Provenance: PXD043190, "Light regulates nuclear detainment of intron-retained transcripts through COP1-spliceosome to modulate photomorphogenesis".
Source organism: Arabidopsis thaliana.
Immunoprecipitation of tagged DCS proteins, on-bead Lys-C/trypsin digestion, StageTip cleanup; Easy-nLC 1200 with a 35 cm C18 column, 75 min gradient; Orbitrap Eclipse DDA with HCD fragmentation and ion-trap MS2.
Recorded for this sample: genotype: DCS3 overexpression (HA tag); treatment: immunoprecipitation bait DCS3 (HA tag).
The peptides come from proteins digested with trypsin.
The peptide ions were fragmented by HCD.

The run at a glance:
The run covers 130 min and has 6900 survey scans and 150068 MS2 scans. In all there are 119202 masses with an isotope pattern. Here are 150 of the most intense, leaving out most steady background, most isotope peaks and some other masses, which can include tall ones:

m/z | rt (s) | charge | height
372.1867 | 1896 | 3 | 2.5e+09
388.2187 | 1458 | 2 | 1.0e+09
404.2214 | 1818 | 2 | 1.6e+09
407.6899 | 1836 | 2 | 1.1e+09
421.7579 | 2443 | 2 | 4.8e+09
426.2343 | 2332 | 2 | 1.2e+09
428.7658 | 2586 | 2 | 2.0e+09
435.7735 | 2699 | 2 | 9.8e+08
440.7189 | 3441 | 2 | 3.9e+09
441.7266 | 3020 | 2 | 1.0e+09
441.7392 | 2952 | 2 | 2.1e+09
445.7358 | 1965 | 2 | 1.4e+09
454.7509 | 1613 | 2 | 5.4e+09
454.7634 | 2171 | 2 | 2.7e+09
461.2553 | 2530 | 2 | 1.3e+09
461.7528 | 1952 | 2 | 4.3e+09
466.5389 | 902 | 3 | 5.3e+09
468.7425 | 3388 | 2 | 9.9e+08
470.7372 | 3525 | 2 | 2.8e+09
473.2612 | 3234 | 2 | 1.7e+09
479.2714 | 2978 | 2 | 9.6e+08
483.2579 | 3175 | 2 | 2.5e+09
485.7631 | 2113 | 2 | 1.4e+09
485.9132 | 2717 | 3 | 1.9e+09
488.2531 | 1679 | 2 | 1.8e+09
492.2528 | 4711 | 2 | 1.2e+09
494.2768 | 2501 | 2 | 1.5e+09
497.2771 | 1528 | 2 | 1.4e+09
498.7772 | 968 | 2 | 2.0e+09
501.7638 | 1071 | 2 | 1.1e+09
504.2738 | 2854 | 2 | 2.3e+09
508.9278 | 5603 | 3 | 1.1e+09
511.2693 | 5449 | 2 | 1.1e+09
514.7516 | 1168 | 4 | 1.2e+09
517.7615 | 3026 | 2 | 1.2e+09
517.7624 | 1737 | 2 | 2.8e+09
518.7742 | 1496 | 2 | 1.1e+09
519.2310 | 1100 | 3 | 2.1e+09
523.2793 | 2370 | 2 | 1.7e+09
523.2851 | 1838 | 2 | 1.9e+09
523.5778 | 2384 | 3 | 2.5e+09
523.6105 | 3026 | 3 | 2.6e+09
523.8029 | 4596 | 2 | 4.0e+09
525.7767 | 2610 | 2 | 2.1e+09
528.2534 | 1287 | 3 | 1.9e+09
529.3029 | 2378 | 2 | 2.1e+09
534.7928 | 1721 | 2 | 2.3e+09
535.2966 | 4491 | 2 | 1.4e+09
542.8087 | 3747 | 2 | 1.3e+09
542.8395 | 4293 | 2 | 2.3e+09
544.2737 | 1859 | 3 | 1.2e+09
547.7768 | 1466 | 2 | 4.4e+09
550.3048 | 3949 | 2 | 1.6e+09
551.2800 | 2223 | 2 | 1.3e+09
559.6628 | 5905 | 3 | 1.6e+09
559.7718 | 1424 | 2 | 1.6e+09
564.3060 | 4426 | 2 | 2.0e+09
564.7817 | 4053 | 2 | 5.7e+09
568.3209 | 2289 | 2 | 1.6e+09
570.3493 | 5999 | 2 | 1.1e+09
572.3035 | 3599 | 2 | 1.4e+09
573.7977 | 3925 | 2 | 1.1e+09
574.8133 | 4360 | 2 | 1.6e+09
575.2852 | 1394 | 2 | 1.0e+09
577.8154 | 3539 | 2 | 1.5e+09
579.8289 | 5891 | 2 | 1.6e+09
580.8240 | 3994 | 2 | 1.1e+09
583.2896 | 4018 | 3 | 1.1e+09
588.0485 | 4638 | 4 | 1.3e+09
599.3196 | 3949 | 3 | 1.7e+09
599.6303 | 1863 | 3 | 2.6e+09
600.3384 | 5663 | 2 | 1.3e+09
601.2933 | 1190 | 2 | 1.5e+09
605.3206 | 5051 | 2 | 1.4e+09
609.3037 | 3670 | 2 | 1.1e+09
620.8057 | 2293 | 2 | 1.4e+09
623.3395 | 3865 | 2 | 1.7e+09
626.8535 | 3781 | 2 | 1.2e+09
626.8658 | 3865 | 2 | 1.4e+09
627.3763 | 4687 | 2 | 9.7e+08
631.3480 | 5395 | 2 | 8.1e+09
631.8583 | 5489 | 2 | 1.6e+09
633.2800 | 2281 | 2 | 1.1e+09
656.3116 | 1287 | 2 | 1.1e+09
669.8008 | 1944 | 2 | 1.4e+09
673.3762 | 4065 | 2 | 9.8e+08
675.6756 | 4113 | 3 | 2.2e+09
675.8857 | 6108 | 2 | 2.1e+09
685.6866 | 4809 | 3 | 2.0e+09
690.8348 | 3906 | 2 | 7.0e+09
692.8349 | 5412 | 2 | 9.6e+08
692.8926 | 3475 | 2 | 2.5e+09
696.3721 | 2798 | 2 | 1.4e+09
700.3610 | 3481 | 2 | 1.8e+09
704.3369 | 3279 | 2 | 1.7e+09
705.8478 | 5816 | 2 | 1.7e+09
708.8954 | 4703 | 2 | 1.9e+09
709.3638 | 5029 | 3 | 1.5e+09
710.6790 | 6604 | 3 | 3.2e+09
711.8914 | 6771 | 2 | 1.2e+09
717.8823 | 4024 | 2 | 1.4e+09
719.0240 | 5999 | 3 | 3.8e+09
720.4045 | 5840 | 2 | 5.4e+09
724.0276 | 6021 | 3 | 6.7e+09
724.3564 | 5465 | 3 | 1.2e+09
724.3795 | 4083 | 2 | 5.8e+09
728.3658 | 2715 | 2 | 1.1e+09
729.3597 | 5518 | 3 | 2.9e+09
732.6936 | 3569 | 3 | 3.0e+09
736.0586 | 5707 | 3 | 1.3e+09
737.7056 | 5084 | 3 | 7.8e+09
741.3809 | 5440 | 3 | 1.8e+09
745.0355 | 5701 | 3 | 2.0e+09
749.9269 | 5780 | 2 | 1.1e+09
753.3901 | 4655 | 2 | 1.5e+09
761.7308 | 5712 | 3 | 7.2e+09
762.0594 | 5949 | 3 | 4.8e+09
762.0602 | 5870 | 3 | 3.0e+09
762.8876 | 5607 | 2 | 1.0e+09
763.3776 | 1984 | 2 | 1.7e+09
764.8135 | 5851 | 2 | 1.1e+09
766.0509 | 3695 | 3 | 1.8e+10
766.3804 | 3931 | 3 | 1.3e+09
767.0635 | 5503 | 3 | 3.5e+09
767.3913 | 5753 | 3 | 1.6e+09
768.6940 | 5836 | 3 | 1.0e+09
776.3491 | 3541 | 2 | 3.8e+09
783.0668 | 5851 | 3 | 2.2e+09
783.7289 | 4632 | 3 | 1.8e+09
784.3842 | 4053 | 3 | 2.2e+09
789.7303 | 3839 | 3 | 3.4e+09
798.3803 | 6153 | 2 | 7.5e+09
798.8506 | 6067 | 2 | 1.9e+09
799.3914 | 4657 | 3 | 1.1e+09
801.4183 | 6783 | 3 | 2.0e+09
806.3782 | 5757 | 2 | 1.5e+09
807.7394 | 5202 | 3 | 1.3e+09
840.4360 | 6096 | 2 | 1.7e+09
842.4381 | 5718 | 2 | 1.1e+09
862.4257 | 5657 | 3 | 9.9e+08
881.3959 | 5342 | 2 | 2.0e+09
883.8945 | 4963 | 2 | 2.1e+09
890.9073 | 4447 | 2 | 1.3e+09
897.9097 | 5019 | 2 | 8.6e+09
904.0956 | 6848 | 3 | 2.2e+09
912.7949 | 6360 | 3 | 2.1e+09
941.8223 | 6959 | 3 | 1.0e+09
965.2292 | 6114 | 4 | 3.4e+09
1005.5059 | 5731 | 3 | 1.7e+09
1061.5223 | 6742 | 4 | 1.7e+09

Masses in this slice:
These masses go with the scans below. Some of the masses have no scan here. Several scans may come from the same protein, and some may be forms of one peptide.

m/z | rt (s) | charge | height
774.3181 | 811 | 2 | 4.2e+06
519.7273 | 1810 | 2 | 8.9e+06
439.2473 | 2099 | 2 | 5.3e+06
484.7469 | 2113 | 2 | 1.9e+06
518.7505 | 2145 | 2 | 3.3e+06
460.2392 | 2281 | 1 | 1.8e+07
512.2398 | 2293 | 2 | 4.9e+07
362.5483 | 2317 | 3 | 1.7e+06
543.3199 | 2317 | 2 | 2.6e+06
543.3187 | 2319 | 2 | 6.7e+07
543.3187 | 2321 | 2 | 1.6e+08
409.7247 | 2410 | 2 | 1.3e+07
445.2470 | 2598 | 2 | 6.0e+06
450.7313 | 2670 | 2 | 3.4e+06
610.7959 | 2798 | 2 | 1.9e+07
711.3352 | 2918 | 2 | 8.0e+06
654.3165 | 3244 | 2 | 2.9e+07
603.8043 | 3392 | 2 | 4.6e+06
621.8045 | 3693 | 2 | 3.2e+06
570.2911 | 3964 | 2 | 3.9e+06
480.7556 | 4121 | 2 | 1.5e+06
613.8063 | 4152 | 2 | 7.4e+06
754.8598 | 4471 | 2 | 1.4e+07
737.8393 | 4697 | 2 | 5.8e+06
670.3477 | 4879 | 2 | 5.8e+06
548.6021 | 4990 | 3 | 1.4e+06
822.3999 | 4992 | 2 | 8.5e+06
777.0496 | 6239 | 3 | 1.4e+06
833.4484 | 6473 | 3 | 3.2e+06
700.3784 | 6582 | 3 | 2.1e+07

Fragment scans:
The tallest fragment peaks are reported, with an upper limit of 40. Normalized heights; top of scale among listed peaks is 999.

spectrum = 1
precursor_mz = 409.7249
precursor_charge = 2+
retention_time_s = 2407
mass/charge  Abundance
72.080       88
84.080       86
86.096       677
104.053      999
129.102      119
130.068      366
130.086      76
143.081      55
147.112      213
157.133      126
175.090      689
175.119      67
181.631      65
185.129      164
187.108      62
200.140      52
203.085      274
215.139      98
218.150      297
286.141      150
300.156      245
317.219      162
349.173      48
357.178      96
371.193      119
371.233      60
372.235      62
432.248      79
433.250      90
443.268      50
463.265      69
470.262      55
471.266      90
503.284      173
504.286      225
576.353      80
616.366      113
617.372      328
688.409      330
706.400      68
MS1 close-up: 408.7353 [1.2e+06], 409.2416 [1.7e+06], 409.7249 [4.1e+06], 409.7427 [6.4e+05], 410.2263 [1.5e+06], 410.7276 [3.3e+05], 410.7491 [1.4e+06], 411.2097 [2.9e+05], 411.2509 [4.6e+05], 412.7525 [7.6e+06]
Leading candidate: MALADVAK [near certain, 99%]
From: ATP synthase subunit delta, chloroplastic (ATPD, Q9SSS9)
Interpreted peaks:
72.080: V immonium
84.080: K-NH3 immonium
86.096: L/I immonium
104.053: M immonium
129.102: y1-H2O
130.086: y1-NH3
147.112: y1
157.133: int AL-CO
175.090: a2
185.129: int AL
200.140: y2-H2O
203.085: b2
218.150: y2
286.141: int ADV
300.156: int LAD
317.219: y3
357.178: int ADVA
371.193: int ALAD
432.248: y4
503.284: y5
616.366: y6

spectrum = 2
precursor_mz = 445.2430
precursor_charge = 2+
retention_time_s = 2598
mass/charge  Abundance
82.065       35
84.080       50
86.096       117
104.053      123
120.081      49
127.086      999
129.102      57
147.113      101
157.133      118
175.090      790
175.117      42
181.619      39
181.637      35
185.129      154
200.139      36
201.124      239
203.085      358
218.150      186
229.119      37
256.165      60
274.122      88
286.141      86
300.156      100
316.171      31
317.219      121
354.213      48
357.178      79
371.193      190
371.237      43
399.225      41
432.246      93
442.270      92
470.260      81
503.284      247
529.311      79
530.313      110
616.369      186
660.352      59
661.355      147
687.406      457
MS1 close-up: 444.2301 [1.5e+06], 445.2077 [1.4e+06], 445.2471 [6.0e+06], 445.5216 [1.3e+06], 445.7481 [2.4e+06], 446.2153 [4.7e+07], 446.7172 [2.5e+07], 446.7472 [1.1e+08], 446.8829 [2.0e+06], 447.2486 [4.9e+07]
Compared with scan 1, this peptide measures about 71.04 Da heavier. Recurring here: scan 1's y1, y2, y3, y4, y5 and y6. Shifted by that mass: scan 1's b2 to 274.122 (b3 here).
Leading candidate: AMALADVAK [near certain, 99%]
From: ATP synthase subunit delta, chloroplastic (ATPD, Q9SSS9)
Interpreted peaks:
84.080: K-NH3 immonium
86.096: L/I immonium
104.053: M immonium
129.102: y1-H2O
147.113: y1
157.133: int AL-CO
175.090: a2
185.129: int AL
200.139: y2-H2O
201.124: y2-NH3
203.085: b2
218.150: y2
256.165: int ALA
274.122: b3
286.141: int ADV
300.156: int LAD
316.171: int MAL
317.219: y3
357.178: int ADVA
371.193: int ALAD
399.225: int LADV
432.246: y4
503.284: y5
616.369: y6
687.406: y7

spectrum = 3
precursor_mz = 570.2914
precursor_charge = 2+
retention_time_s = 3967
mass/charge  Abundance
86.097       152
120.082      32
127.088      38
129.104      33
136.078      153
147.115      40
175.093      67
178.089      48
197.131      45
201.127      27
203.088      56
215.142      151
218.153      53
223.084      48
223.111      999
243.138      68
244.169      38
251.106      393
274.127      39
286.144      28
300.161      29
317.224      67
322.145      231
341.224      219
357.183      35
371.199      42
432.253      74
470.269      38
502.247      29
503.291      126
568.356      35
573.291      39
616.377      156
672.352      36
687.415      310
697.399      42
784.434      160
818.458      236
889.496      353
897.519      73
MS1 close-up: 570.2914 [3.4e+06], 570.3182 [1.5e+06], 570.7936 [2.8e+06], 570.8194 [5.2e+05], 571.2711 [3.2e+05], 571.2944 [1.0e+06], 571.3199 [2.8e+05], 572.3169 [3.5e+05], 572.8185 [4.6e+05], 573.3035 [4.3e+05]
Relative to scan 2, this peptide measures about 250.10 Da heavier. Shared peaks include that scan's y1, y2, y3, y4, y5, y6 and y7.
Leading candidate: SYAMALADVAK [near certain, 99%]
From: ATP synthase subunit delta, chloroplastic (ATPD, Q9SSS9)
Interpreted peaks:
86.097: L/I immonium
129.104: y1-H2O
136.078: Y immonium
147.115: y1
175.093: int AM-CO
201.127: y2-NH3
203.088: int AM
218.153: y2
223.111: a2
251.106: b2
274.127: int AMA
286.144: int ADV
300.161: int LAD
317.224: y3
322.145: b3
357.183: int ADVA
371.199: int ALAD
432.253: y4
503.291: y5
616.377: y6
687.415: y7
818.458: y8
889.496: y9

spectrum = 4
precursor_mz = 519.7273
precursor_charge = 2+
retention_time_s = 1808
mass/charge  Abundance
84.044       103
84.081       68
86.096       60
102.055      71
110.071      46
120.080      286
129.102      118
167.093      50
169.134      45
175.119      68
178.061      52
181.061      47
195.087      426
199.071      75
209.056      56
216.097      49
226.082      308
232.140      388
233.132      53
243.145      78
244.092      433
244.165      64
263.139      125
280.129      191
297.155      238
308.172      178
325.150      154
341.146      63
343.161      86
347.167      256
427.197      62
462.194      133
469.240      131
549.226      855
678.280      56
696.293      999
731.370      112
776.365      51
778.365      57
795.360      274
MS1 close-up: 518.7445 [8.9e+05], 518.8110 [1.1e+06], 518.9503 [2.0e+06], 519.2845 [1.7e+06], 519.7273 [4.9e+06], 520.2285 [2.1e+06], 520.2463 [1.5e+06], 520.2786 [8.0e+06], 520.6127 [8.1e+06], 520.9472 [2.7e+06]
Leading candidate: ENVFSDDGR [near certain, 99%]
From: Dihomomethionine N-hydroxylase (CYP79F1, Q949U1)
Interpreted peaks:
84.044: E-H2O immonium
102.055: a1
120.080: F immonium
175.119: y1
216.097: a2
226.082: b2-H2O
232.140: y2
244.092: b2
325.150: b3-H2O
343.161: b3
347.167: y3
462.194: y4
549.226: y5
678.280: y6-H2O
696.293: y6
795.360: y7

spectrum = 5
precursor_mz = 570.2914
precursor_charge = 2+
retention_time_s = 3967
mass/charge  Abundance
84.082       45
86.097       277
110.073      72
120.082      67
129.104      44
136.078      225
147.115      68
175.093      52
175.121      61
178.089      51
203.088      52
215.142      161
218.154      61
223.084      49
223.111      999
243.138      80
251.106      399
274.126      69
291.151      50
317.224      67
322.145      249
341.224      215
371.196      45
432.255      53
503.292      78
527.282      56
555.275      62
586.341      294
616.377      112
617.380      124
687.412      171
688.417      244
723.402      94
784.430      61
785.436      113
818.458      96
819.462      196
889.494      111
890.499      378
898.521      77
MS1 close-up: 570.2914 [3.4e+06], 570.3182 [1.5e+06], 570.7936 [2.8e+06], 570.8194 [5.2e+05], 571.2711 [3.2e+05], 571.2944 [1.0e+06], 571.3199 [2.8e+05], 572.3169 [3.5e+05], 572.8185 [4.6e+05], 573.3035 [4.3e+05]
Same precursor as scan 3 and at about the same time. Recurring here: that scan's y2, y3, y4, y5, y6, y7, y8 and y9.
Leading candidate: SYAMALADVAK [near certain, 99%]
From: ATP synthase subunit delta, chloroplastic (ATPD, Q9SSS9)
Interpreted peaks:
84.082: K-NH3 immonium
86.097: L/I immonium
129.104: y1-H2O
136.078: Y immonium
147.115: y1
175.093: int AM-CO
203.088: int AM
218.154: y2
223.111: a2
251.106: b2
274.126: int AMA
317.224: y3
322.145: b3
371.196: int ALAD
432.255: y4
503.292: y5
616.377: y6
687.412: y7
818.458: y8
889.494: y9

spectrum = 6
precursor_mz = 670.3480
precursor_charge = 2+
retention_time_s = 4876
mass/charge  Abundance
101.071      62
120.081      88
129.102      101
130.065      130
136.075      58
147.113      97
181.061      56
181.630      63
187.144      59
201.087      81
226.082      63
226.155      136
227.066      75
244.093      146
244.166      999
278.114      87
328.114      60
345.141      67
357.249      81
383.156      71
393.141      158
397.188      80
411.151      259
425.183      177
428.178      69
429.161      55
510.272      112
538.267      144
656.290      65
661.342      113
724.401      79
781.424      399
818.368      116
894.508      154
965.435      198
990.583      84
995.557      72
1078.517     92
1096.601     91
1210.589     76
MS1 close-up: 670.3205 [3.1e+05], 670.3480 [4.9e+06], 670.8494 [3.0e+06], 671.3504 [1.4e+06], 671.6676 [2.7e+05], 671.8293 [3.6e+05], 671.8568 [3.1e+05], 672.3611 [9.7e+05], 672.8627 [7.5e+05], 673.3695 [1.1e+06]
Leading candidate: QDTTLGGYFIPK [near certain, 99%]
From: Dihomomethionine N-hydroxylase (CYP79F1, Q949U1) (or a close relative)
Interpreted peaks:
101.071: a1
120.081: F immonium
129.102: y1-H2O
136.075: Y immonium
147.113: y1
226.082: b2-H2O
226.155: y2-H2O
227.066: b2-NH3
244.093: b2
244.166: y2
278.114: int GGY
328.114: b3-NH3
345.141: b3
357.249: y3
425.183: int GGYF
428.178: b4-H2O
429.161: b4-NH3
656.290: b7-NH3
661.342: prec-H2O++
724.401: y6
781.424: y7
818.368: b8-H2O
894.508: y8
965.435: b9-H2O
995.557: y9
1078.517: b10-H2O
1096.601: y10

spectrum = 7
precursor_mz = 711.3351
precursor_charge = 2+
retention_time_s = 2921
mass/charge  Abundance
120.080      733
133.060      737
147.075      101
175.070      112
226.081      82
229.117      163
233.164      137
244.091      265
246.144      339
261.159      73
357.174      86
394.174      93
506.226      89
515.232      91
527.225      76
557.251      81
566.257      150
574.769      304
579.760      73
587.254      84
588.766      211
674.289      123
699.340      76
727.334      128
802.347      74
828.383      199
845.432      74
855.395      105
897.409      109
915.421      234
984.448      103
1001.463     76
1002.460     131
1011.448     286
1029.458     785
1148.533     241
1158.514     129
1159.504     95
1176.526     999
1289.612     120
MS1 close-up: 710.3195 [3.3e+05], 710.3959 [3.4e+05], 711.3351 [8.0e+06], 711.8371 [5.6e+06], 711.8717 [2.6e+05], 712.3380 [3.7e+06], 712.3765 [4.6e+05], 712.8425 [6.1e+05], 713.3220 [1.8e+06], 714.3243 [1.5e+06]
Leading candidate: SSSLQSHTSNFLN [near certain, 99%]
From: ATP synthase subunit delta, chloroplastic (ATPD, Q9SSS9)
Interpreted peaks:
120.080: F immonium
133.060: y1
147.075: a2
175.070: b2
229.117: y2-NH3
233.164: int FL-CO
244.091: b3-H2O
246.144: y2
261.159: int FL
357.174: b4-H2O
506.226: b10-H2O++
515.232: b10++
579.760: b11-H2O++
588.766: b11++
699.340: a7
727.334: b7
828.383: b8
897.409: b9-H2O
915.421: b9
1001.463: a10
1011.448: b10-H2O
1029.458: b10
1148.533: a11
1158.514: b11-H2O
1159.504: b11-NH3
1176.526: b11
1289.612: b12

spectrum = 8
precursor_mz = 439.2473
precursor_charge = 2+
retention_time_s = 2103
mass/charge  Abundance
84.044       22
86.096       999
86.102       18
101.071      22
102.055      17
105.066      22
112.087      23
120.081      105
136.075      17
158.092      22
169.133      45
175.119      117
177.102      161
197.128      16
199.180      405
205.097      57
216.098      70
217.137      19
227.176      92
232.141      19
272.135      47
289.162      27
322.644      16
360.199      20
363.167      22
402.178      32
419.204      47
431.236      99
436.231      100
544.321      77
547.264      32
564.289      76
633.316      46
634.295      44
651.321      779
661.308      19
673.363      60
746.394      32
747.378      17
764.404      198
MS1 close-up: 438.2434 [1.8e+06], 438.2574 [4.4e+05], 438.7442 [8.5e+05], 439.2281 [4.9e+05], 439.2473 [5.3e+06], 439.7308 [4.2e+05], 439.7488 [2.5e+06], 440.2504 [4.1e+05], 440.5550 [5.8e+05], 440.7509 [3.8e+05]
Leading candidate: ILSQFNR [near certain, 98%]
From: Exocyst complex component SEC10b (SEC10b, X5JB51) (or a close relative)
Interpreted peaks:
84.044: Q-NH3 immonium
86.096: L/I immonium
101.071: Q immonium
112.087: R-NH3 immonium
120.081: F immonium
158.092: y1-NH3
175.119: y1
199.180: a2
216.098: int SQ
227.176: b2
272.135: y2-NH3
289.162: y2
363.167: int SQF
419.204: y3-NH3
436.231: y3
547.264: y4-NH3
564.289: y4
633.316: y5-H2O
634.295: y5-NH3
651.321: y5
746.394: y6-H2O
747.378: y6-NH3
764.404: y6

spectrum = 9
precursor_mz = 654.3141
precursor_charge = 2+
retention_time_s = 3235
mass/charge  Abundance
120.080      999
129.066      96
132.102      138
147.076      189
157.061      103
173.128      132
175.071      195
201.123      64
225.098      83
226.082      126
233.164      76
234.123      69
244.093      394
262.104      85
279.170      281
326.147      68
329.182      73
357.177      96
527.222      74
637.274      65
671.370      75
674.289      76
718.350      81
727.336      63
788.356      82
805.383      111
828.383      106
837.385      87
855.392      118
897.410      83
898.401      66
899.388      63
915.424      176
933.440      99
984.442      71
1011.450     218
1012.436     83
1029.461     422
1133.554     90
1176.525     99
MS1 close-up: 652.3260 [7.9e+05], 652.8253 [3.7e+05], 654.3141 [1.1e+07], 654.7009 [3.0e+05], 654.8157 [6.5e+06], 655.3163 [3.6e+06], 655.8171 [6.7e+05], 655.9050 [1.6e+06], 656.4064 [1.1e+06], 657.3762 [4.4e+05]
Compared with scan 7, the neutral mass is about 114.04 Da lighter. Recurring here: scan 7's b2, b7, b8, b9, b10 and b11. Moved by the same mass: that scan's y2 to 132.102 (y1 here).
Leading candidate: SSSLQSHTSNFL [near certain, 99%]
From: ATP synthase subunit delta, chloroplastic (ATPD, Q9SSS9)
Interpreted peaks:
120.080: F immonium
132.102: y1
147.076: a2
157.061: b2-H2O
173.128: int SL-CO
175.071: b2
201.123: int SL
225.098: int SH
244.093: b3-H2O
262.104: b3
279.170: y2
326.147: int SHT
329.182: int SLQ
357.177: b4-H2O
718.350: y6
727.336: b7
788.356: y7-NH3
805.383: y7
828.383: b8
897.410: b9-H2O
915.424: b9
933.440: y8
1011.450: b10-H2O
1012.436: b10-NH3
1029.461: b10
1133.554: y10
1176.525: b11

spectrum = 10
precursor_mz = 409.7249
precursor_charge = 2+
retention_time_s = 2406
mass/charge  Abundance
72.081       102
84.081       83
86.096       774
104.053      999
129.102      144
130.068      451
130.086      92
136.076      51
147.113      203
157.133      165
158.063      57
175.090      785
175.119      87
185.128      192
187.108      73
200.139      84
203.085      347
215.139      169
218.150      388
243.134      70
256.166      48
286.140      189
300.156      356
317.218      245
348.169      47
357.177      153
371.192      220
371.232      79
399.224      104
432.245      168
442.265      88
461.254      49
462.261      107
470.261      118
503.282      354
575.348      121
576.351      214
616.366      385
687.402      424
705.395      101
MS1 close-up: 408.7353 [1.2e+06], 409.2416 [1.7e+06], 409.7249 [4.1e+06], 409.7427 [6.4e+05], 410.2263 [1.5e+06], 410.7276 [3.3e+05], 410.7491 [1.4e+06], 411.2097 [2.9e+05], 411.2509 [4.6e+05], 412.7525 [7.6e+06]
Same precursor as scan 1 and at about the same time. Recurring here: scan 1's b2, y1, y2, y3, y4, y5 and y6.
Leading candidate: MALADVAK [near certain, 99%]
From: ATP synthase subunit delta, chloroplastic (ATPD, Q9SSS9)
Interpreted peaks:
72.081: V immonium
84.081: K-NH3 immonium
86.096: L/I immonium
104.053: M immonium
129.102: y1-H2O
130.086: y1-NH3
147.113: y1
157.133: int AL-CO
175.090: a2
185.128: int AL
200.139: y2-H2O
203.085: b2
218.150: y2
256.166: int ALA
286.140: int ADV
300.156: int LAD
317.218: y3
357.177: int ADVA
371.192: int ALAD
399.224: int LADV
432.245: y4
503.282: y5
616.366: y6
687.402: y7

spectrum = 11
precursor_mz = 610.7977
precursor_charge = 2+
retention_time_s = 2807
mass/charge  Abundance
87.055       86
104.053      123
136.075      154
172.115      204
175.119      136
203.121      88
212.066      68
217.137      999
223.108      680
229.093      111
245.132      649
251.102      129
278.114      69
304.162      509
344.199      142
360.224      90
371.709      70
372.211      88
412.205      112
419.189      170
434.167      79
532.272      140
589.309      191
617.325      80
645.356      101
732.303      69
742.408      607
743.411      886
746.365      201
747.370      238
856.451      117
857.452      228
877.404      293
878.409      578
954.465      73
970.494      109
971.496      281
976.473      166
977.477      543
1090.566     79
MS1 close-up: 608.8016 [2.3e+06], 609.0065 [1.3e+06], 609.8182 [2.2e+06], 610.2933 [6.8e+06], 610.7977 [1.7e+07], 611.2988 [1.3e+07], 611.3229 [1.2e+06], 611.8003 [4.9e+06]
Leading candidate: SYNNPIIDER [near certain, 99%]
From: Dihomomethionine N-hydroxylase (CYP79F1, Q949U1) (or a close relative)
Interpreted peaks:
87.055: N immonium
136.075: Y immonium
175.119: y1
223.108: a2
251.102: b2
304.162: y2
371.709: y6++
419.189: y3
532.272: y4
645.356: y5
742.408: y6
856.451: y7
970.494: y8

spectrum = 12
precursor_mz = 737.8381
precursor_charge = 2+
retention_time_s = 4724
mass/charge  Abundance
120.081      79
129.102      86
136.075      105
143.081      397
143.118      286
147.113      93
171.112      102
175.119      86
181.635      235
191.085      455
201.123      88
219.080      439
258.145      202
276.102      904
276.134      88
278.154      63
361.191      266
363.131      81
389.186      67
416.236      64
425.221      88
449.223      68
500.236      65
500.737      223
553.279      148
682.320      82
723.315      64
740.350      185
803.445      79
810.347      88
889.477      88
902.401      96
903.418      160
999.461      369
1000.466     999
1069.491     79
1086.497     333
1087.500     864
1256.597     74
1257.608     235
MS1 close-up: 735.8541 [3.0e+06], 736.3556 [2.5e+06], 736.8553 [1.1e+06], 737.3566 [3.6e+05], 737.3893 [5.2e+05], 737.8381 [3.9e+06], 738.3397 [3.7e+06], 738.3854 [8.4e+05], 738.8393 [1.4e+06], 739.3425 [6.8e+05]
Leading candidate: SMGISPYGEQFMK [near certain, 99%]
From: Dihomomethionine N-hydroxylase (CYP79F1, Q949U1)
Interpreted peaks:
120.081: F immonium
129.102: y1-H2O
136.075: Y immonium
143.118: int GI-CO
147.113: y1
171.112: int GI
191.085: a2
201.123: int IS
219.080: b2
258.145: int GIS
276.102: b3
276.134: int QF
278.154: y2
361.191: a4
389.186: b4
425.221: y3
500.236: y8++
553.279: y4
682.320: y5
902.401: y7
999.461: y8
1086.497: y9
1256.597: y11

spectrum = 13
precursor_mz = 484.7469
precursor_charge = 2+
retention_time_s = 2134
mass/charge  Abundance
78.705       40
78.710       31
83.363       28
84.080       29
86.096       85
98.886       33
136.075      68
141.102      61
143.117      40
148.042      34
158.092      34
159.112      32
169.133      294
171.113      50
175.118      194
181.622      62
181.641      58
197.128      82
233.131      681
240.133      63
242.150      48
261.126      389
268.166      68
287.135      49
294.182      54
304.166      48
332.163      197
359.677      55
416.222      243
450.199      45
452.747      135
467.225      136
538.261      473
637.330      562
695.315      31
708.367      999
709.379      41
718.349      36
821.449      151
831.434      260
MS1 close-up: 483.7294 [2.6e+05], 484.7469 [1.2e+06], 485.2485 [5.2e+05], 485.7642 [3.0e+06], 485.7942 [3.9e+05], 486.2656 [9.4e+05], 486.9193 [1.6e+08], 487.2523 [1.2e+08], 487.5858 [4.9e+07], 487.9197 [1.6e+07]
Leading candidate: M(+15.99)LAVAYER [near certain, 99%]
From: Exocyst complex component SEC10b (SEC10b, X5JB51) (or a close relative)
Interpreted peaks:
86.096: L/I immonium
136.075: Y immonium
143.117: int AV-CO
158.092: y1-NH3
171.113: int AV
175.118: y1
197.128: b2-CH4SO
233.131: a2
242.150: int AVA
261.126: b2
268.166: b3-CH4SO
287.135: y2-NH3
332.163: b3
450.199: y3-NH3
452.747: prec-CH4SO++
467.225: y3
538.261: y4
637.330: y5
708.367: y6
821.449: y7

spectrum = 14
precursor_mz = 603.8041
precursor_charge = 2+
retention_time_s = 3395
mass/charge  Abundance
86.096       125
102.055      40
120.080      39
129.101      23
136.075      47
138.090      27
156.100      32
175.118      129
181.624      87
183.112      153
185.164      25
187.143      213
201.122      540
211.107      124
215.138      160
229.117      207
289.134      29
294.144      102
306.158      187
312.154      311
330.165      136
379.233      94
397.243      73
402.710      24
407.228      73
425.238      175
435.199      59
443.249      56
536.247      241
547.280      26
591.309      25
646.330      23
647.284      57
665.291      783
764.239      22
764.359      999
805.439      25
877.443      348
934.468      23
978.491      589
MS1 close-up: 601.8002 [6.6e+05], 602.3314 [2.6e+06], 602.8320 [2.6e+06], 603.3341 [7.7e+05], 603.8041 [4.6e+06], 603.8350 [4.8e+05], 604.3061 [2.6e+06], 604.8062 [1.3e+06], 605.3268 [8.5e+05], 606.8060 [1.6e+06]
Leading candidate: EVTLVETEMR [near certain, 99%]
From: Dihomomethionine N-hydroxylase (CYP79F1, Q949U1) (or a close relative)
Interpreted peaks:
86.096: L/I immonium
102.055: a1
175.118: y1
187.143: int TL-CO
201.122: a2
211.107: b2-H2O
215.138: int TL
229.117: b2
289.134: y2-NH3
306.158: y2
312.154: b3-H2O
330.165: b3
425.238: b4-H2O
435.199: y3
443.249: b4
536.247: y4
647.284: y5-H2O
665.291: y5
764.359: y6
877.443: y7
978.491: y8

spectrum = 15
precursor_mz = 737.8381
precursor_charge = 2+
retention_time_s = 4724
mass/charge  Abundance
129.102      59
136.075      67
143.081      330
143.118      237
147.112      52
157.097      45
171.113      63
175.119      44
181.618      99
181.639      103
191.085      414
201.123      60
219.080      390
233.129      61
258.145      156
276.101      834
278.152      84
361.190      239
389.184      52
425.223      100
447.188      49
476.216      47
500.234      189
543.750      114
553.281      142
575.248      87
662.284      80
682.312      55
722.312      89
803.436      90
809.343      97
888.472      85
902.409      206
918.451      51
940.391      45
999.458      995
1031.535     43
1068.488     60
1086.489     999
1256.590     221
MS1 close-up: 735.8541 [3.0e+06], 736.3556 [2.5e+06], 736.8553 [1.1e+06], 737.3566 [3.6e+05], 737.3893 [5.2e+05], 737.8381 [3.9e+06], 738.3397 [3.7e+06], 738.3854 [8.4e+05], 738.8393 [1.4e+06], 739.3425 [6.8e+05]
Same precursor as scan 12 and at about the same time. The peaks in common include scan 12's y3, y4, y5, y7, y8, y8++, y9 and y11.
Leading candidate: SMGISPYGEQFMK [near certain, 99%]
From: Dihomomethionine N-hydroxylase (CYP79F1, Q949U1)
Interpreted peaks:
129.102: y1-H2O
136.075: Y immonium
143.118: int GI-CO
147.112: y1
171.113: int GI
191.085: a2
201.123: int IS
219.080: b2
258.145: int GIS
276.101: b3
278.152: y2
361.190: a4
389.184: b4
425.223: y3
447.188: int PYGE
476.216: b5
500.234: y8++
543.750: y9++
553.281: y4
575.248: int PYGEQ
682.312: y5
722.312: y6-NH3
902.409: y7
999.458: y8
1068.488: y9-H2O
1086.489: y9
1256.590: y11

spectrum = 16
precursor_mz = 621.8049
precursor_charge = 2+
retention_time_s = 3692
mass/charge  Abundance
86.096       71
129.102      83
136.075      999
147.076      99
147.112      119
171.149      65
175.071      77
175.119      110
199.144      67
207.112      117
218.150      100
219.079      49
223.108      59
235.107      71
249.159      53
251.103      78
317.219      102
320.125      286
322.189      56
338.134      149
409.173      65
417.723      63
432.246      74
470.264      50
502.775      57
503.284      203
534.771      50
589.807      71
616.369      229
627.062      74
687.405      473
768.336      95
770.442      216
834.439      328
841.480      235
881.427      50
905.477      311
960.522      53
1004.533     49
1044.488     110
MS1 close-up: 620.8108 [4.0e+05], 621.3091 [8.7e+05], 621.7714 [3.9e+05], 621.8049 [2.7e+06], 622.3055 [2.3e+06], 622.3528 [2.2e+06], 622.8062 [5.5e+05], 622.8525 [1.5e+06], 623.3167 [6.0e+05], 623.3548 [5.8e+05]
Against scan 3, this peptide measures about 103.03 Da heavier. Shared peaks include scan 3's y1, y2, y3, y4, y5, y6 and y7.
Leading candidate: SSYAM(+15.99)ALADVAK [near certain, 99%]
From: ATP synthase subunit delta, chloroplastic (ATPD, Q9SSS9)
Interpreted peaks:
86.096: L/I immonium
129.102: y1-H2O
136.075: Y immonium
147.076: a2
147.112: y1
175.071: b2
207.112: int YA-CO
218.150: y2
219.079: int AM(+15.99)
223.108: int SY-CO
235.107: int YA
251.103: int SY
317.219: y3
320.125: b3-H2O
338.134: b3
409.173: b4
417.723: y8++
432.246: y4
502.775: y10-CH4SO++
503.284: y5
534.771: y10++
589.807: prec-CH4SO++
616.369: y6
687.405: y7
770.442: y8-CH4SO
834.439: y8
841.480: y9-CH4SO
905.477: y9

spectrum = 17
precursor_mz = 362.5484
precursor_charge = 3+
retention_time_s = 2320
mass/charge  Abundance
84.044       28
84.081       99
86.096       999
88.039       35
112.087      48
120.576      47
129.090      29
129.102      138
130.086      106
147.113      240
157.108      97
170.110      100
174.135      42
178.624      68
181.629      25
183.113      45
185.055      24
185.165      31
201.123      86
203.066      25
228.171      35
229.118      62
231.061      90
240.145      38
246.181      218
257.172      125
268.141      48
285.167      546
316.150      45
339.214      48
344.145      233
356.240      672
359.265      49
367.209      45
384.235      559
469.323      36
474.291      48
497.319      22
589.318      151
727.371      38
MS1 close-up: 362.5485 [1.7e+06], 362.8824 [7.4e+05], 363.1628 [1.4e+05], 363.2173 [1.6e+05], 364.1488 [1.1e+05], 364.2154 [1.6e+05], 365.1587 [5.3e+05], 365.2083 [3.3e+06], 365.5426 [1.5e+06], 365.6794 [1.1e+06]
Leading candidate: RQVIDDIVK [near certain, 99%]
From: ATP synthase subunit delta, chloroplastic (ATPD, Q9SSS9)
Interpreted peaks:
84.044: Q-NH3 immonium
84.081: K-NH3 immonium
86.096: L/I immonium
88.039: D immonium
112.087: R-NH3 immonium
129.102: y1-H2O
130.086: y1-NH3
147.113: y1
201.123: int ID-CO
203.066: int DD-CO
228.171: y2-H2O
229.118: int ID
231.061: int DD
246.181: y2
257.172: a2
268.141: b2-NH3
285.167: b2
344.145: int IDD
356.240: a3
359.265: y3
367.209: b3-NH3
384.235: b3
469.323: a4
474.291: y4
497.319: b4
589.318: y5
727.371: b6

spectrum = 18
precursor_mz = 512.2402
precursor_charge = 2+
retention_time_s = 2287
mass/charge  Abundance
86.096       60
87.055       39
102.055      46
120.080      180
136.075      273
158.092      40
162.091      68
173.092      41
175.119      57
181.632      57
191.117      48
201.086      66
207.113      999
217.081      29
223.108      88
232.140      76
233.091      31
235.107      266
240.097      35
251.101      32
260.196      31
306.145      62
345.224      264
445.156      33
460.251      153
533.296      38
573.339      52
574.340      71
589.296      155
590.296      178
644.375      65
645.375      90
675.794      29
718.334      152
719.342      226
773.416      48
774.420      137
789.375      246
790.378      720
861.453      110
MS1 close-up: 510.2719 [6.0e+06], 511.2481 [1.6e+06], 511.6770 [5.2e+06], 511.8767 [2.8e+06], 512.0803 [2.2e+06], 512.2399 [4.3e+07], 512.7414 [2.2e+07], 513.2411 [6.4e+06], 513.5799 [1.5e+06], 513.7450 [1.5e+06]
Leading candidate: SFAEEDIGR [near certain, 99%]
From: Exocyst complex component SEC10b (SEC10b, X5JB51) (or a close relative)
Interpreted peaks:
86.096: L/I immonium
102.055: E immonium
120.080: F immonium
158.092: y1-NH3
173.092: int AE-CO
175.119: y1
201.086: int AE
207.113: a2
232.140: y2
235.107: b2
306.145: b3
345.224: y3
445.156: int AEED
460.251: y4
589.296: y5
718.334: y6
789.375: y7

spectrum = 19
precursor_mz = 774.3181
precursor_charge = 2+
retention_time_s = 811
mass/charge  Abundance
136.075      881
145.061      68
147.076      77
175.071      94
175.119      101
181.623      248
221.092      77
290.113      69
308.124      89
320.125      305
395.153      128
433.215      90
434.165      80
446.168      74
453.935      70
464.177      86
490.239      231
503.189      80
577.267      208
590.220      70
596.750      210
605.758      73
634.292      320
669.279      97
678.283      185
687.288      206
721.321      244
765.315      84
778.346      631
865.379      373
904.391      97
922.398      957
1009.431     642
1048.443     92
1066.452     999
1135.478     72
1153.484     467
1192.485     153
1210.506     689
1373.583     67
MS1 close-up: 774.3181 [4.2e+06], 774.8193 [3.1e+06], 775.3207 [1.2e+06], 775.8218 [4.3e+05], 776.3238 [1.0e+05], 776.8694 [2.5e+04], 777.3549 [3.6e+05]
Leading candidate: SSYGSGSGSGSGSGSGNR [near certain, 99%]
From: 29 kDa ribonucleoprotein, chloroplastic (CP29A, Q43349)
Interpreted peaks:
136.075: Y immonium
145.061: int GS
147.076: a2
175.071: b2
175.119: y1
221.092: int YG
290.113: int SYG-H2O
308.124: int SYG
320.125: b3-H2O
395.153: b4
433.215: y4
464.177: b5-H2O
490.239: y5
577.267: y6
596.750: y15-H2O++
605.758: y15++
634.292: y7
678.283: y16-H2O++
687.288: y16++
721.321: y8
765.315: prec-H2O++
778.346: y9
865.379: y10
904.391: y11-H2O
922.398: y11
1009.431: y12
1048.443: y13-H2O
1066.452: y13
1135.478: y14-H2O
1153.484: y14
1192.485: y15-H2O
1210.506: y15
1373.583: y16

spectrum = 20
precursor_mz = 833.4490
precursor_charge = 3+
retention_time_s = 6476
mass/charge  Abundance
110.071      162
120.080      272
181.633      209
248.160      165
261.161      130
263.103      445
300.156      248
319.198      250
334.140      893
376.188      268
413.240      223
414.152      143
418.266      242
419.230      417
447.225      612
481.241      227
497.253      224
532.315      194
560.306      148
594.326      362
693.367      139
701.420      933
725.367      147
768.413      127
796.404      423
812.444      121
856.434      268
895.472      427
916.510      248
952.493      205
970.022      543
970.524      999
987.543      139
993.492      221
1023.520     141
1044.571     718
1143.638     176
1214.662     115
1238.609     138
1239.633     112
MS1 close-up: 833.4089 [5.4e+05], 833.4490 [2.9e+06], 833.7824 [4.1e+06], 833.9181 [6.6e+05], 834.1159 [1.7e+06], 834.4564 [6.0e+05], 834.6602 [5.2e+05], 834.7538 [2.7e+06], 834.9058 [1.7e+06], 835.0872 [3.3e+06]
Leading candidate: FDAILPPGTGAIMAVGASQPSVVATK [near certain, 99%]
From: Dihydrolipoyllysine-residue acetyltransferase component 5 of pyruvate dehydrogenase complex, chloroplastic (EMB3003, Q9C8P0)
Interpreted peaks:
120.080: F immonium
248.160: y2
263.103: b2
300.156: int DAI
319.198: y3
334.140: b3
413.240: int DAIL
418.266: y4
419.230: a4
447.225: b4
481.241: int PPGTGA
532.315: a5
560.306: b5
701.420: y7
916.510: y9
970.022: y21++
970.524: y10-NH3
987.543: y10
1044.571: y11
1143.638: y12

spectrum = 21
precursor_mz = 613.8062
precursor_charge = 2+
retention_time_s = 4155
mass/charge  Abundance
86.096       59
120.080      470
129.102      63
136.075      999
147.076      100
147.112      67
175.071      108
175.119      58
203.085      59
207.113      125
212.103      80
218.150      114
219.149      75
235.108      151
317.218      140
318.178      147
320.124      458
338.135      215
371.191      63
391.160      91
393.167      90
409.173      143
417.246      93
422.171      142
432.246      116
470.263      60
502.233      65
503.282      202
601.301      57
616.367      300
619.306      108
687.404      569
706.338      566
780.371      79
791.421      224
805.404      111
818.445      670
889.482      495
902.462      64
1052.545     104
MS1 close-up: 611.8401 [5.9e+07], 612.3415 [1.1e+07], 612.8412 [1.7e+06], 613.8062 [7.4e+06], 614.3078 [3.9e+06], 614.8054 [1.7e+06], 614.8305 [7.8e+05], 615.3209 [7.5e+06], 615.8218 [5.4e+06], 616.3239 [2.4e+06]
Compared with scan 16, this peptide measures about 16.00 Da lighter. Shared peaks include scan 16's b4, y1, y2, y3, y4, y5, y6 and y7. Shifted by that mass: scan 16's y8 to 818.445, y9 to 889.482.
Leading candidate: SSYAMALADVAK [near certain, 99%]
From: ATP synthase subunit delta, chloroplastic (ATPD, Q9SSS9)
Interpreted peaks:
86.096: L/I immonium
129.102: y1-H2O
136.075: Y immonium
147.076: a2
147.112: y1
175.071: b2
203.085: int AM
207.113: int YA-CO
218.150: y2
235.108: int YA
317.218: y3
320.124: b3-H2O
338.135: b3
371.191: int ALAD
391.160: b4-H2O
409.173: b4
432.246: y4
503.282: y5
616.367: y6
687.404: y7
818.445: y8
889.482: y9
1052.545: y10

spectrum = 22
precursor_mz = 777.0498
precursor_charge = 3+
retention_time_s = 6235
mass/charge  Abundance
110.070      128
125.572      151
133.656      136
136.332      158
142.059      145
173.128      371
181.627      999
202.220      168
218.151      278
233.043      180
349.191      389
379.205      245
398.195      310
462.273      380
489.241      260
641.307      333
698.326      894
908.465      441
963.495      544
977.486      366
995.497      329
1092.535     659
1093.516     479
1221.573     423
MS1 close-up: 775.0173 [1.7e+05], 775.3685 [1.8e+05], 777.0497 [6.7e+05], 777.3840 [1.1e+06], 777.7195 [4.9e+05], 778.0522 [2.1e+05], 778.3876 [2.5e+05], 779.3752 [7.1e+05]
Leading candidate: LHQDFGPLSLEEDDASLLMAK [near certain, 99%]
From: Dihomomethionine N-hydroxylase (CYP79F1, Q949U1)
Interpreted peaks:
110.070: H immonium
218.151: y2
349.191: y3
379.205: b3
398.195: b7++
462.273: y4
489.241: b9-H2O++
641.307: b5
698.326: b6
908.465: b8
963.495: y9
977.486: b9-H2O
995.497: b9
1092.535: y10
1221.573: y11

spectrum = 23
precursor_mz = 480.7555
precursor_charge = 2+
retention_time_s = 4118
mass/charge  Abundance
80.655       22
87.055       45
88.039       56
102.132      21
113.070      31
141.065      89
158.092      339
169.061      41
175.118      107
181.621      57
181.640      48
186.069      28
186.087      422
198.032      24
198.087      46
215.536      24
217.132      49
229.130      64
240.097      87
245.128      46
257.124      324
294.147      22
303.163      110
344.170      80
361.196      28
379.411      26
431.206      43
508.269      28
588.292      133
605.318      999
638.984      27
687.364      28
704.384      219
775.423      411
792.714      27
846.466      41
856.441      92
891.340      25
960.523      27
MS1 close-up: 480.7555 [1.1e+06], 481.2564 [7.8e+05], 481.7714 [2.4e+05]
Leading candidate: NAAVPFWR [near certain, 99%]
From: ATP synthase subunit epsilon, mitochondrial (At1g51650, Q96253)
Interpreted peaks:
87.055: a1
158.092: a2
169.061: b2-NH3
175.118: y1
186.087: b2
217.132: int PF-CO
229.130: a3
240.097: b3-NH3
245.128: int PF
257.124: b3
303.163: y4++
344.170: y2-NH3
361.196: y2
431.206: int PFW
508.269: y3
588.292: y4-NH3
605.318: y4
687.364: y5-NH3
704.384: y5
775.423: y6
846.466: y7

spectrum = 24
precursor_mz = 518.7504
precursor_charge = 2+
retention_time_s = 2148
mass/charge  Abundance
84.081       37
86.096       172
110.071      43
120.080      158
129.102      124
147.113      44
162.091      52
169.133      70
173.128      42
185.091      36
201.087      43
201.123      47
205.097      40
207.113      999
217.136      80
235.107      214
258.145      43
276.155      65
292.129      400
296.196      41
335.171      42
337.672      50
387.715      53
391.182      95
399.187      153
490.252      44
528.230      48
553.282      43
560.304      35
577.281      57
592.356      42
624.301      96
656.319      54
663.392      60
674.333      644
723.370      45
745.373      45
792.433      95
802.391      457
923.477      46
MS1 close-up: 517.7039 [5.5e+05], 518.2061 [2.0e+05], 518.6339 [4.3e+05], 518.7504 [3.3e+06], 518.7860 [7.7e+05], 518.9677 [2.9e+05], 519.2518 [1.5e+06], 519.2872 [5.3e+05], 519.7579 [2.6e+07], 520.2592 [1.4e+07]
Leading candidate: SFGAPSVDEK [near certain, 99%]
From: Exocyst complex component SEC10b (SEC10b, X5JB51) (or a close relative)
Interpreted peaks:
84.081: K-NH3 immonium
120.080: F immonium
129.102: y1-H2O
147.113: y1
185.091: int PS
205.097: int FG
207.113: a2
235.107: b2
258.145: y2-H2O
276.155: y2
292.129: b3
337.672: y6++
391.182: y3
399.187: int PSVD
490.252: y4
528.230: int PSVDE
577.281: y5
656.319: y6-H2O
674.333: y6
745.373: y7
802.391: y8

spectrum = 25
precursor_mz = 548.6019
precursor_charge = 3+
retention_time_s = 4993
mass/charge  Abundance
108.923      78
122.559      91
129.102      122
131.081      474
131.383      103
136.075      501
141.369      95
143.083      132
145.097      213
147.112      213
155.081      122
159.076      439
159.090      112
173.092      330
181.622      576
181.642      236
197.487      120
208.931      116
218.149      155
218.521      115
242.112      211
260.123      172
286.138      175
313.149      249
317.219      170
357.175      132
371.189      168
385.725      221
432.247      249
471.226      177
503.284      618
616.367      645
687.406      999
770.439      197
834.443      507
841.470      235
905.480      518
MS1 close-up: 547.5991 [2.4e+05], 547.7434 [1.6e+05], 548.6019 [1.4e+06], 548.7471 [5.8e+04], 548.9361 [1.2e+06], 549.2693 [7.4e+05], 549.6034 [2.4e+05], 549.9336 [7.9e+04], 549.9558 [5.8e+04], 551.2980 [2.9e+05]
Compared with scan 16, this peptide measures about 401.19 Da heavier. Shared peaks include scan 16's y2, y3, y4, y5, y6, y7, y8 and y9.
Leading candidate: SATAASSYAM(+15.99)ALADVAK [near certain, 99%]
From: ATP synthase subunit delta, chloroplastic (ATPD, Q9SSS9)
Interpreted peaks:
129.102: y1-H2O
131.081: a2
136.075: Y immonium
143.083: int AA
145.097: int AT-CO
147.112: y1
155.081: int AT-H2O
159.076: b2
173.092: int AT
218.149: y2
242.112: b3-H2O
260.123: b3
286.138: int ADV
313.149: b4-H2O
317.219: y3
357.175: int ADVA
432.247: y4
471.226: b6-H2O
503.284: y5
616.367: y6
687.406: y7
770.439: y8-CH4SO
834.443: y8
905.480: y9

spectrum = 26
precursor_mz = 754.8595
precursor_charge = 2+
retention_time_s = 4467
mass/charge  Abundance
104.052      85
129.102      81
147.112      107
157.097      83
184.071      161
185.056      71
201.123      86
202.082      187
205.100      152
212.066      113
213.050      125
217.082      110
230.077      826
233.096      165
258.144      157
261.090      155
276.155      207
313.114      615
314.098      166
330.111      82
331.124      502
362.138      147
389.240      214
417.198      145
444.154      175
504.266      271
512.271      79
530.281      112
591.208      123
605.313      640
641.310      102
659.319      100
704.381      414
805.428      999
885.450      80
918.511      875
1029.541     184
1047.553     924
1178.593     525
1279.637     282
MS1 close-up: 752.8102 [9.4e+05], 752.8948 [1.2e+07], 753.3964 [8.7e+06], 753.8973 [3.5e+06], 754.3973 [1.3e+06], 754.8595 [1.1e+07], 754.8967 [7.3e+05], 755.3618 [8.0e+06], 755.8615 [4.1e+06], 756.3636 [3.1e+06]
Leading candidate: NDTMELTVTDIEK [near certain, 99%]
From: ATP synthase subunit delta, chloroplastic (ATPD, Q9SSS9)
Interpreted peaks:
104.052: M immonium
129.102: y1-H2O
147.112: y1
201.123: int TV
202.082: a2
205.100: int TM-CO
212.066: b2-H2O
213.050: b2-NH3
217.082: int DT
230.077: b2
233.096: int TM
258.144: y2-H2O
261.090: int ME
276.155: y2
313.114: b3-H2O
314.098: b3-NH3
331.124: b3
362.138: int TME
389.240: y3
417.198: int TVTD
444.154: b4-H2O
504.266: y4
591.208: b5
605.313: y5
704.381: y6
805.428: y7
918.511: y8
1029.541: y9-H2O
1047.553: y9
1178.593: y10
1279.637: y11

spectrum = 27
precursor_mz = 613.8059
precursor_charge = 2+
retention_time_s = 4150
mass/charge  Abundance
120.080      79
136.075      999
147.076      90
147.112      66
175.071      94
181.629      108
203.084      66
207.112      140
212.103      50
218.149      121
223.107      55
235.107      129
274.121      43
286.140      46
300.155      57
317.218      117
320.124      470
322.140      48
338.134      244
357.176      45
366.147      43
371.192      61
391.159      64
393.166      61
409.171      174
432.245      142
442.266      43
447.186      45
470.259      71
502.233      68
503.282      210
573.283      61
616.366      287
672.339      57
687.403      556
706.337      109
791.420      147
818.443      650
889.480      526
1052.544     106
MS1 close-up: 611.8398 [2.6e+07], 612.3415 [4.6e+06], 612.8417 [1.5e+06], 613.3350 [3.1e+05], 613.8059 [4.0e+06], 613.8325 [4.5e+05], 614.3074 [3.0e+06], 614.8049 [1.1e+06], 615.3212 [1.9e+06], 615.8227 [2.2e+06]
Same precursor as scan 21 and at about the same time. Shared peaks include scan 21's y3, y4, y5, y6, y7, y8, y9 and y10.
Leading candidate: SSYAMALADVAK [near certain, 99%]
From: ATP synthase subunit delta, chloroplastic (ATPD, Q9SSS9)
Interpreted peaks:
136.075: Y immonium
147.076: a2
147.112: y1
175.071: b2
203.084: int AM
207.112: int YA-CO
218.149: y2
235.107: int YA
274.121: int AMA
286.140: int ADV
300.155: int LAD
317.218: y3
320.124: b3-H2O
322.140: int SYA
338.134: b3
357.176: int ADVA
366.147: int YAM
371.192: int ALAD
391.159: b4-H2O
409.171: b4
432.245: y4
503.282: y5
616.366: y6
687.403: y7
818.443: y8
889.480: y9
1052.544: y10

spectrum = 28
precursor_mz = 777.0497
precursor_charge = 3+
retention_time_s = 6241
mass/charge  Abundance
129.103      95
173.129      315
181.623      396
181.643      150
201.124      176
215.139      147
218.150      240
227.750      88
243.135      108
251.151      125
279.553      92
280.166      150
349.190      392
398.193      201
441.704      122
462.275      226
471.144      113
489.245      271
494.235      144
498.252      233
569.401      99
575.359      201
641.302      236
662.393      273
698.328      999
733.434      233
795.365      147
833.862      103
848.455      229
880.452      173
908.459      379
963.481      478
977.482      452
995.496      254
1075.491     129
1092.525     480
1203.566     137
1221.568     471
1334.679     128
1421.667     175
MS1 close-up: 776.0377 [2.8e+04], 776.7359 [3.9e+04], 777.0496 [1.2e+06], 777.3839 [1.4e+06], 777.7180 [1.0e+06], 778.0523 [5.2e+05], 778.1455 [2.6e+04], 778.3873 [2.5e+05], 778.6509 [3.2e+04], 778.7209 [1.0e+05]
Same precursor as scan 22 and at about the same time. Recurring here: scan 22's b8, b9, y2, y3, y4, y9, y10 and y11.
Leading candidate: LHQDFGPLSLEEDDASLLMAK [near certain, 99%]
From: Dihomomethionine N-hydroxylase (CYP79F1, Q949U1)
Interpreted peaks:
129.103: y1-H2O
201.124: y2-NH3
215.139: int LE-CO
218.150: y2
243.135: int LE
251.151: b2
349.190: y3
398.193: b7++
462.275: y4
489.245: b9-H2O++
494.235: b4
498.252: b9++
575.359: y5
641.302: b5
662.393: y6
698.328: b6
733.434: y7
848.455: y8
908.459: b8
963.481: y9
977.482: b9-H2O
995.496: b9
1075.491: y10-NH3
1092.525: y10
1203.566: y11-H2O
1221.568: y11
1421.667: y13

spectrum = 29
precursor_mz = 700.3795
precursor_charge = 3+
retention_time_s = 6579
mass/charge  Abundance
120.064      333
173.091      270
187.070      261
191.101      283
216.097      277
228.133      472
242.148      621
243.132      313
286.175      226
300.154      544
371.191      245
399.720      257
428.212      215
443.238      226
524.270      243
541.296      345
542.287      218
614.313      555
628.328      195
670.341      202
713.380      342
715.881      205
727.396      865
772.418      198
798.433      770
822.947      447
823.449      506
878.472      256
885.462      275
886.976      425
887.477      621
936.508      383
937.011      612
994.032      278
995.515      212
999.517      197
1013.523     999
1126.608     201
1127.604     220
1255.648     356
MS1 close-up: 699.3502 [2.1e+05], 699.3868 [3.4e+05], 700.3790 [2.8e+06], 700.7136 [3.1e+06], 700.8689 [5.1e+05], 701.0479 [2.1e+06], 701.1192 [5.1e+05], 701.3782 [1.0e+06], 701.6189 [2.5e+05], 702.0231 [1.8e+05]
Leading candidate: KQLEDIASQLELGEIQLAT [near certain, 99%]
From: ATP synthase subunit delta, chloroplastic (ATPD, Q9SSS9)
Interpreted peaks:
120.064: y1
173.091: y2-H2O
187.070: int GE
191.101: y2
216.097: int SQ
242.148: int QL
243.132: int LE
286.175: y3-H2O
300.154: int DIA
371.191: int QLE
399.720: b7++
428.212: int GEIQ
443.238: b8++
614.313: b5
628.328: b11++
713.380: b13++
727.396: b6
798.433: b7
885.462: b8
995.515: b9-H2O
1013.523: b9
1126.608: b10
1127.604: b10 isotope
1255.648: b11

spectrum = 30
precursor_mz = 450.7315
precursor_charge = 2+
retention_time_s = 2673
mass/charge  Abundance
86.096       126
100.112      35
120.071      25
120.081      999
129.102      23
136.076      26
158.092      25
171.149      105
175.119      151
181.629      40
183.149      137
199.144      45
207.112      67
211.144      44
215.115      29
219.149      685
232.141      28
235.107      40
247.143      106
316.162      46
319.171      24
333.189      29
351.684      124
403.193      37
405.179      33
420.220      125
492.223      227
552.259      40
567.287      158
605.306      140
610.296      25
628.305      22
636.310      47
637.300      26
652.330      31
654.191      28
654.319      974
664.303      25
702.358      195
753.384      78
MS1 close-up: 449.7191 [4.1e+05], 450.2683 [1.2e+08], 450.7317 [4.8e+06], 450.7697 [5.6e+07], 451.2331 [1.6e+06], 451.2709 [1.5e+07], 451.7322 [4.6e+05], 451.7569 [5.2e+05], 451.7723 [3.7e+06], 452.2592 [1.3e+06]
Leading candidate: FVSFSTGR [near certain, 99%]
From: Dihomomethionine N-hydroxylase (CYP79F1, Q949U1) (or a close relative)
Interpreted peaks:
120.081: F immonium
158.092: y1-NH3
175.119: y1
207.112: int SF-CO
215.115: y2-NH3
219.149: a2
232.141: y2
235.107: int SF
247.143: b2
316.162: b3-H2O
333.189: y3
403.193: y4-NH3
420.220: y4
567.287: y5
636.310: y6-H2O
654.319: y6
753.384: y7

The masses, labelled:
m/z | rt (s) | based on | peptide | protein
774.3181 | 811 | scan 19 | SSYGSGSGSGSGSGSGNR | CP29A
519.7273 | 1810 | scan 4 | ENVFSDDGR | CYP79F1
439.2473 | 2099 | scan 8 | ILSQFNR | SEC10b (or a close relative)
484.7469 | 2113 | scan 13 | M(+15.99)LAVAYER | SEC10b (or a close relative)
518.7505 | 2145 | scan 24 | SFGAPSVDEK | SEC10b (or a close relative)
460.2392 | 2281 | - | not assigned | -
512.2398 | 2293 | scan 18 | SFAEEDIGR | SEC10b (or a close relative)
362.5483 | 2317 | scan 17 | RQVIDDIVK | ATPD
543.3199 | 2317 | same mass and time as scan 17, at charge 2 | RQVIDDIVK | ATPD
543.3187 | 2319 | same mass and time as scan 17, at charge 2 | RQVIDDIVK | ATPD
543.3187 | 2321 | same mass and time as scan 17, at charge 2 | RQVIDDIVK | ATPD
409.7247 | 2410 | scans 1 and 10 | MALADVAK | ATPD
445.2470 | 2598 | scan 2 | AMALADVAK | ATPD
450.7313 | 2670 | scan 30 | FVSFSTGR | CYP79F1 (or a close relative)
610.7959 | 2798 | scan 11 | SYNNPIIDER | CYP79F1 (or a close relative)
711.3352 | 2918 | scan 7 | SSSLQSHTSNFLN | ATPD
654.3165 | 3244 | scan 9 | SSSLQSHTSNFL | ATPD
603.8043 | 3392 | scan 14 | EVTLVETEMR | CYP79F1 (or a close relative)
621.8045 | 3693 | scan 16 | SSYAM(+15.99)ALADVAK | ATPD
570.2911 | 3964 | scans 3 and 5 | SYAMALADVAK | ATPD
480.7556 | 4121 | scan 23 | NAAVPFWR | At1g51650
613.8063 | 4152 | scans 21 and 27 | SSYAMALADVAK | ATPD
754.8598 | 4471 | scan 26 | NDTMELTVTDIEK | ATPD
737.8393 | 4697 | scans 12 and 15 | SMGISPYGEQFMK | CYP79F1
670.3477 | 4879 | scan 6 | QDTTLGGYFIPK | CYP79F1 (or a close relative)
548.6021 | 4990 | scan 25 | SATAASSYAM(+15.99)ALADVAK | ATPD
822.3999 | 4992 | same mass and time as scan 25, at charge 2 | SATAASSYAM(+15.99)ALADVAK | ATPD
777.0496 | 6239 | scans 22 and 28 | LHQDFGPLSLEEDDASLLMAK | CYP79F1
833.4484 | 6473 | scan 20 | FDAILPPGTGAIMAVGASQPSVVATK | EMB3003
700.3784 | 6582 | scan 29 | KQLEDIASQLELGEIQLAT | ATPD

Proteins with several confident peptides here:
- Scans 1, 2, 3, 5, 7, 9, 10, 16, 17, 21, 25, 26, 27 and 29: 10 peptides of ATP synthase subunit delta, chloroplastic (ATPD, Q9SSS9). These scans cover residues 48-64, 66-78, 103-124 and 216-234 of its 234 residues.
- Scans 4, 6, 11, 12, 14, 15, 22, 28 and 30: 7 peptides of Dihomomethionine N-hydroxylase (CYP79F1, Q949U1). These scans cover residues 130-142, 212-220, 273-282, 404-415, 453-470 and 498-518 of its 538 residues. 4 of the peptides could also come from a close relative.
- Scans 8, 13, 18 and 24: 4 peptides of Exocyst complex component SEC10b (SEC10b, X5JB51). These scans cover residues 222-230, 286-292, 408-415 and 761-770 of its 829 residues. Each could also come from a close relative.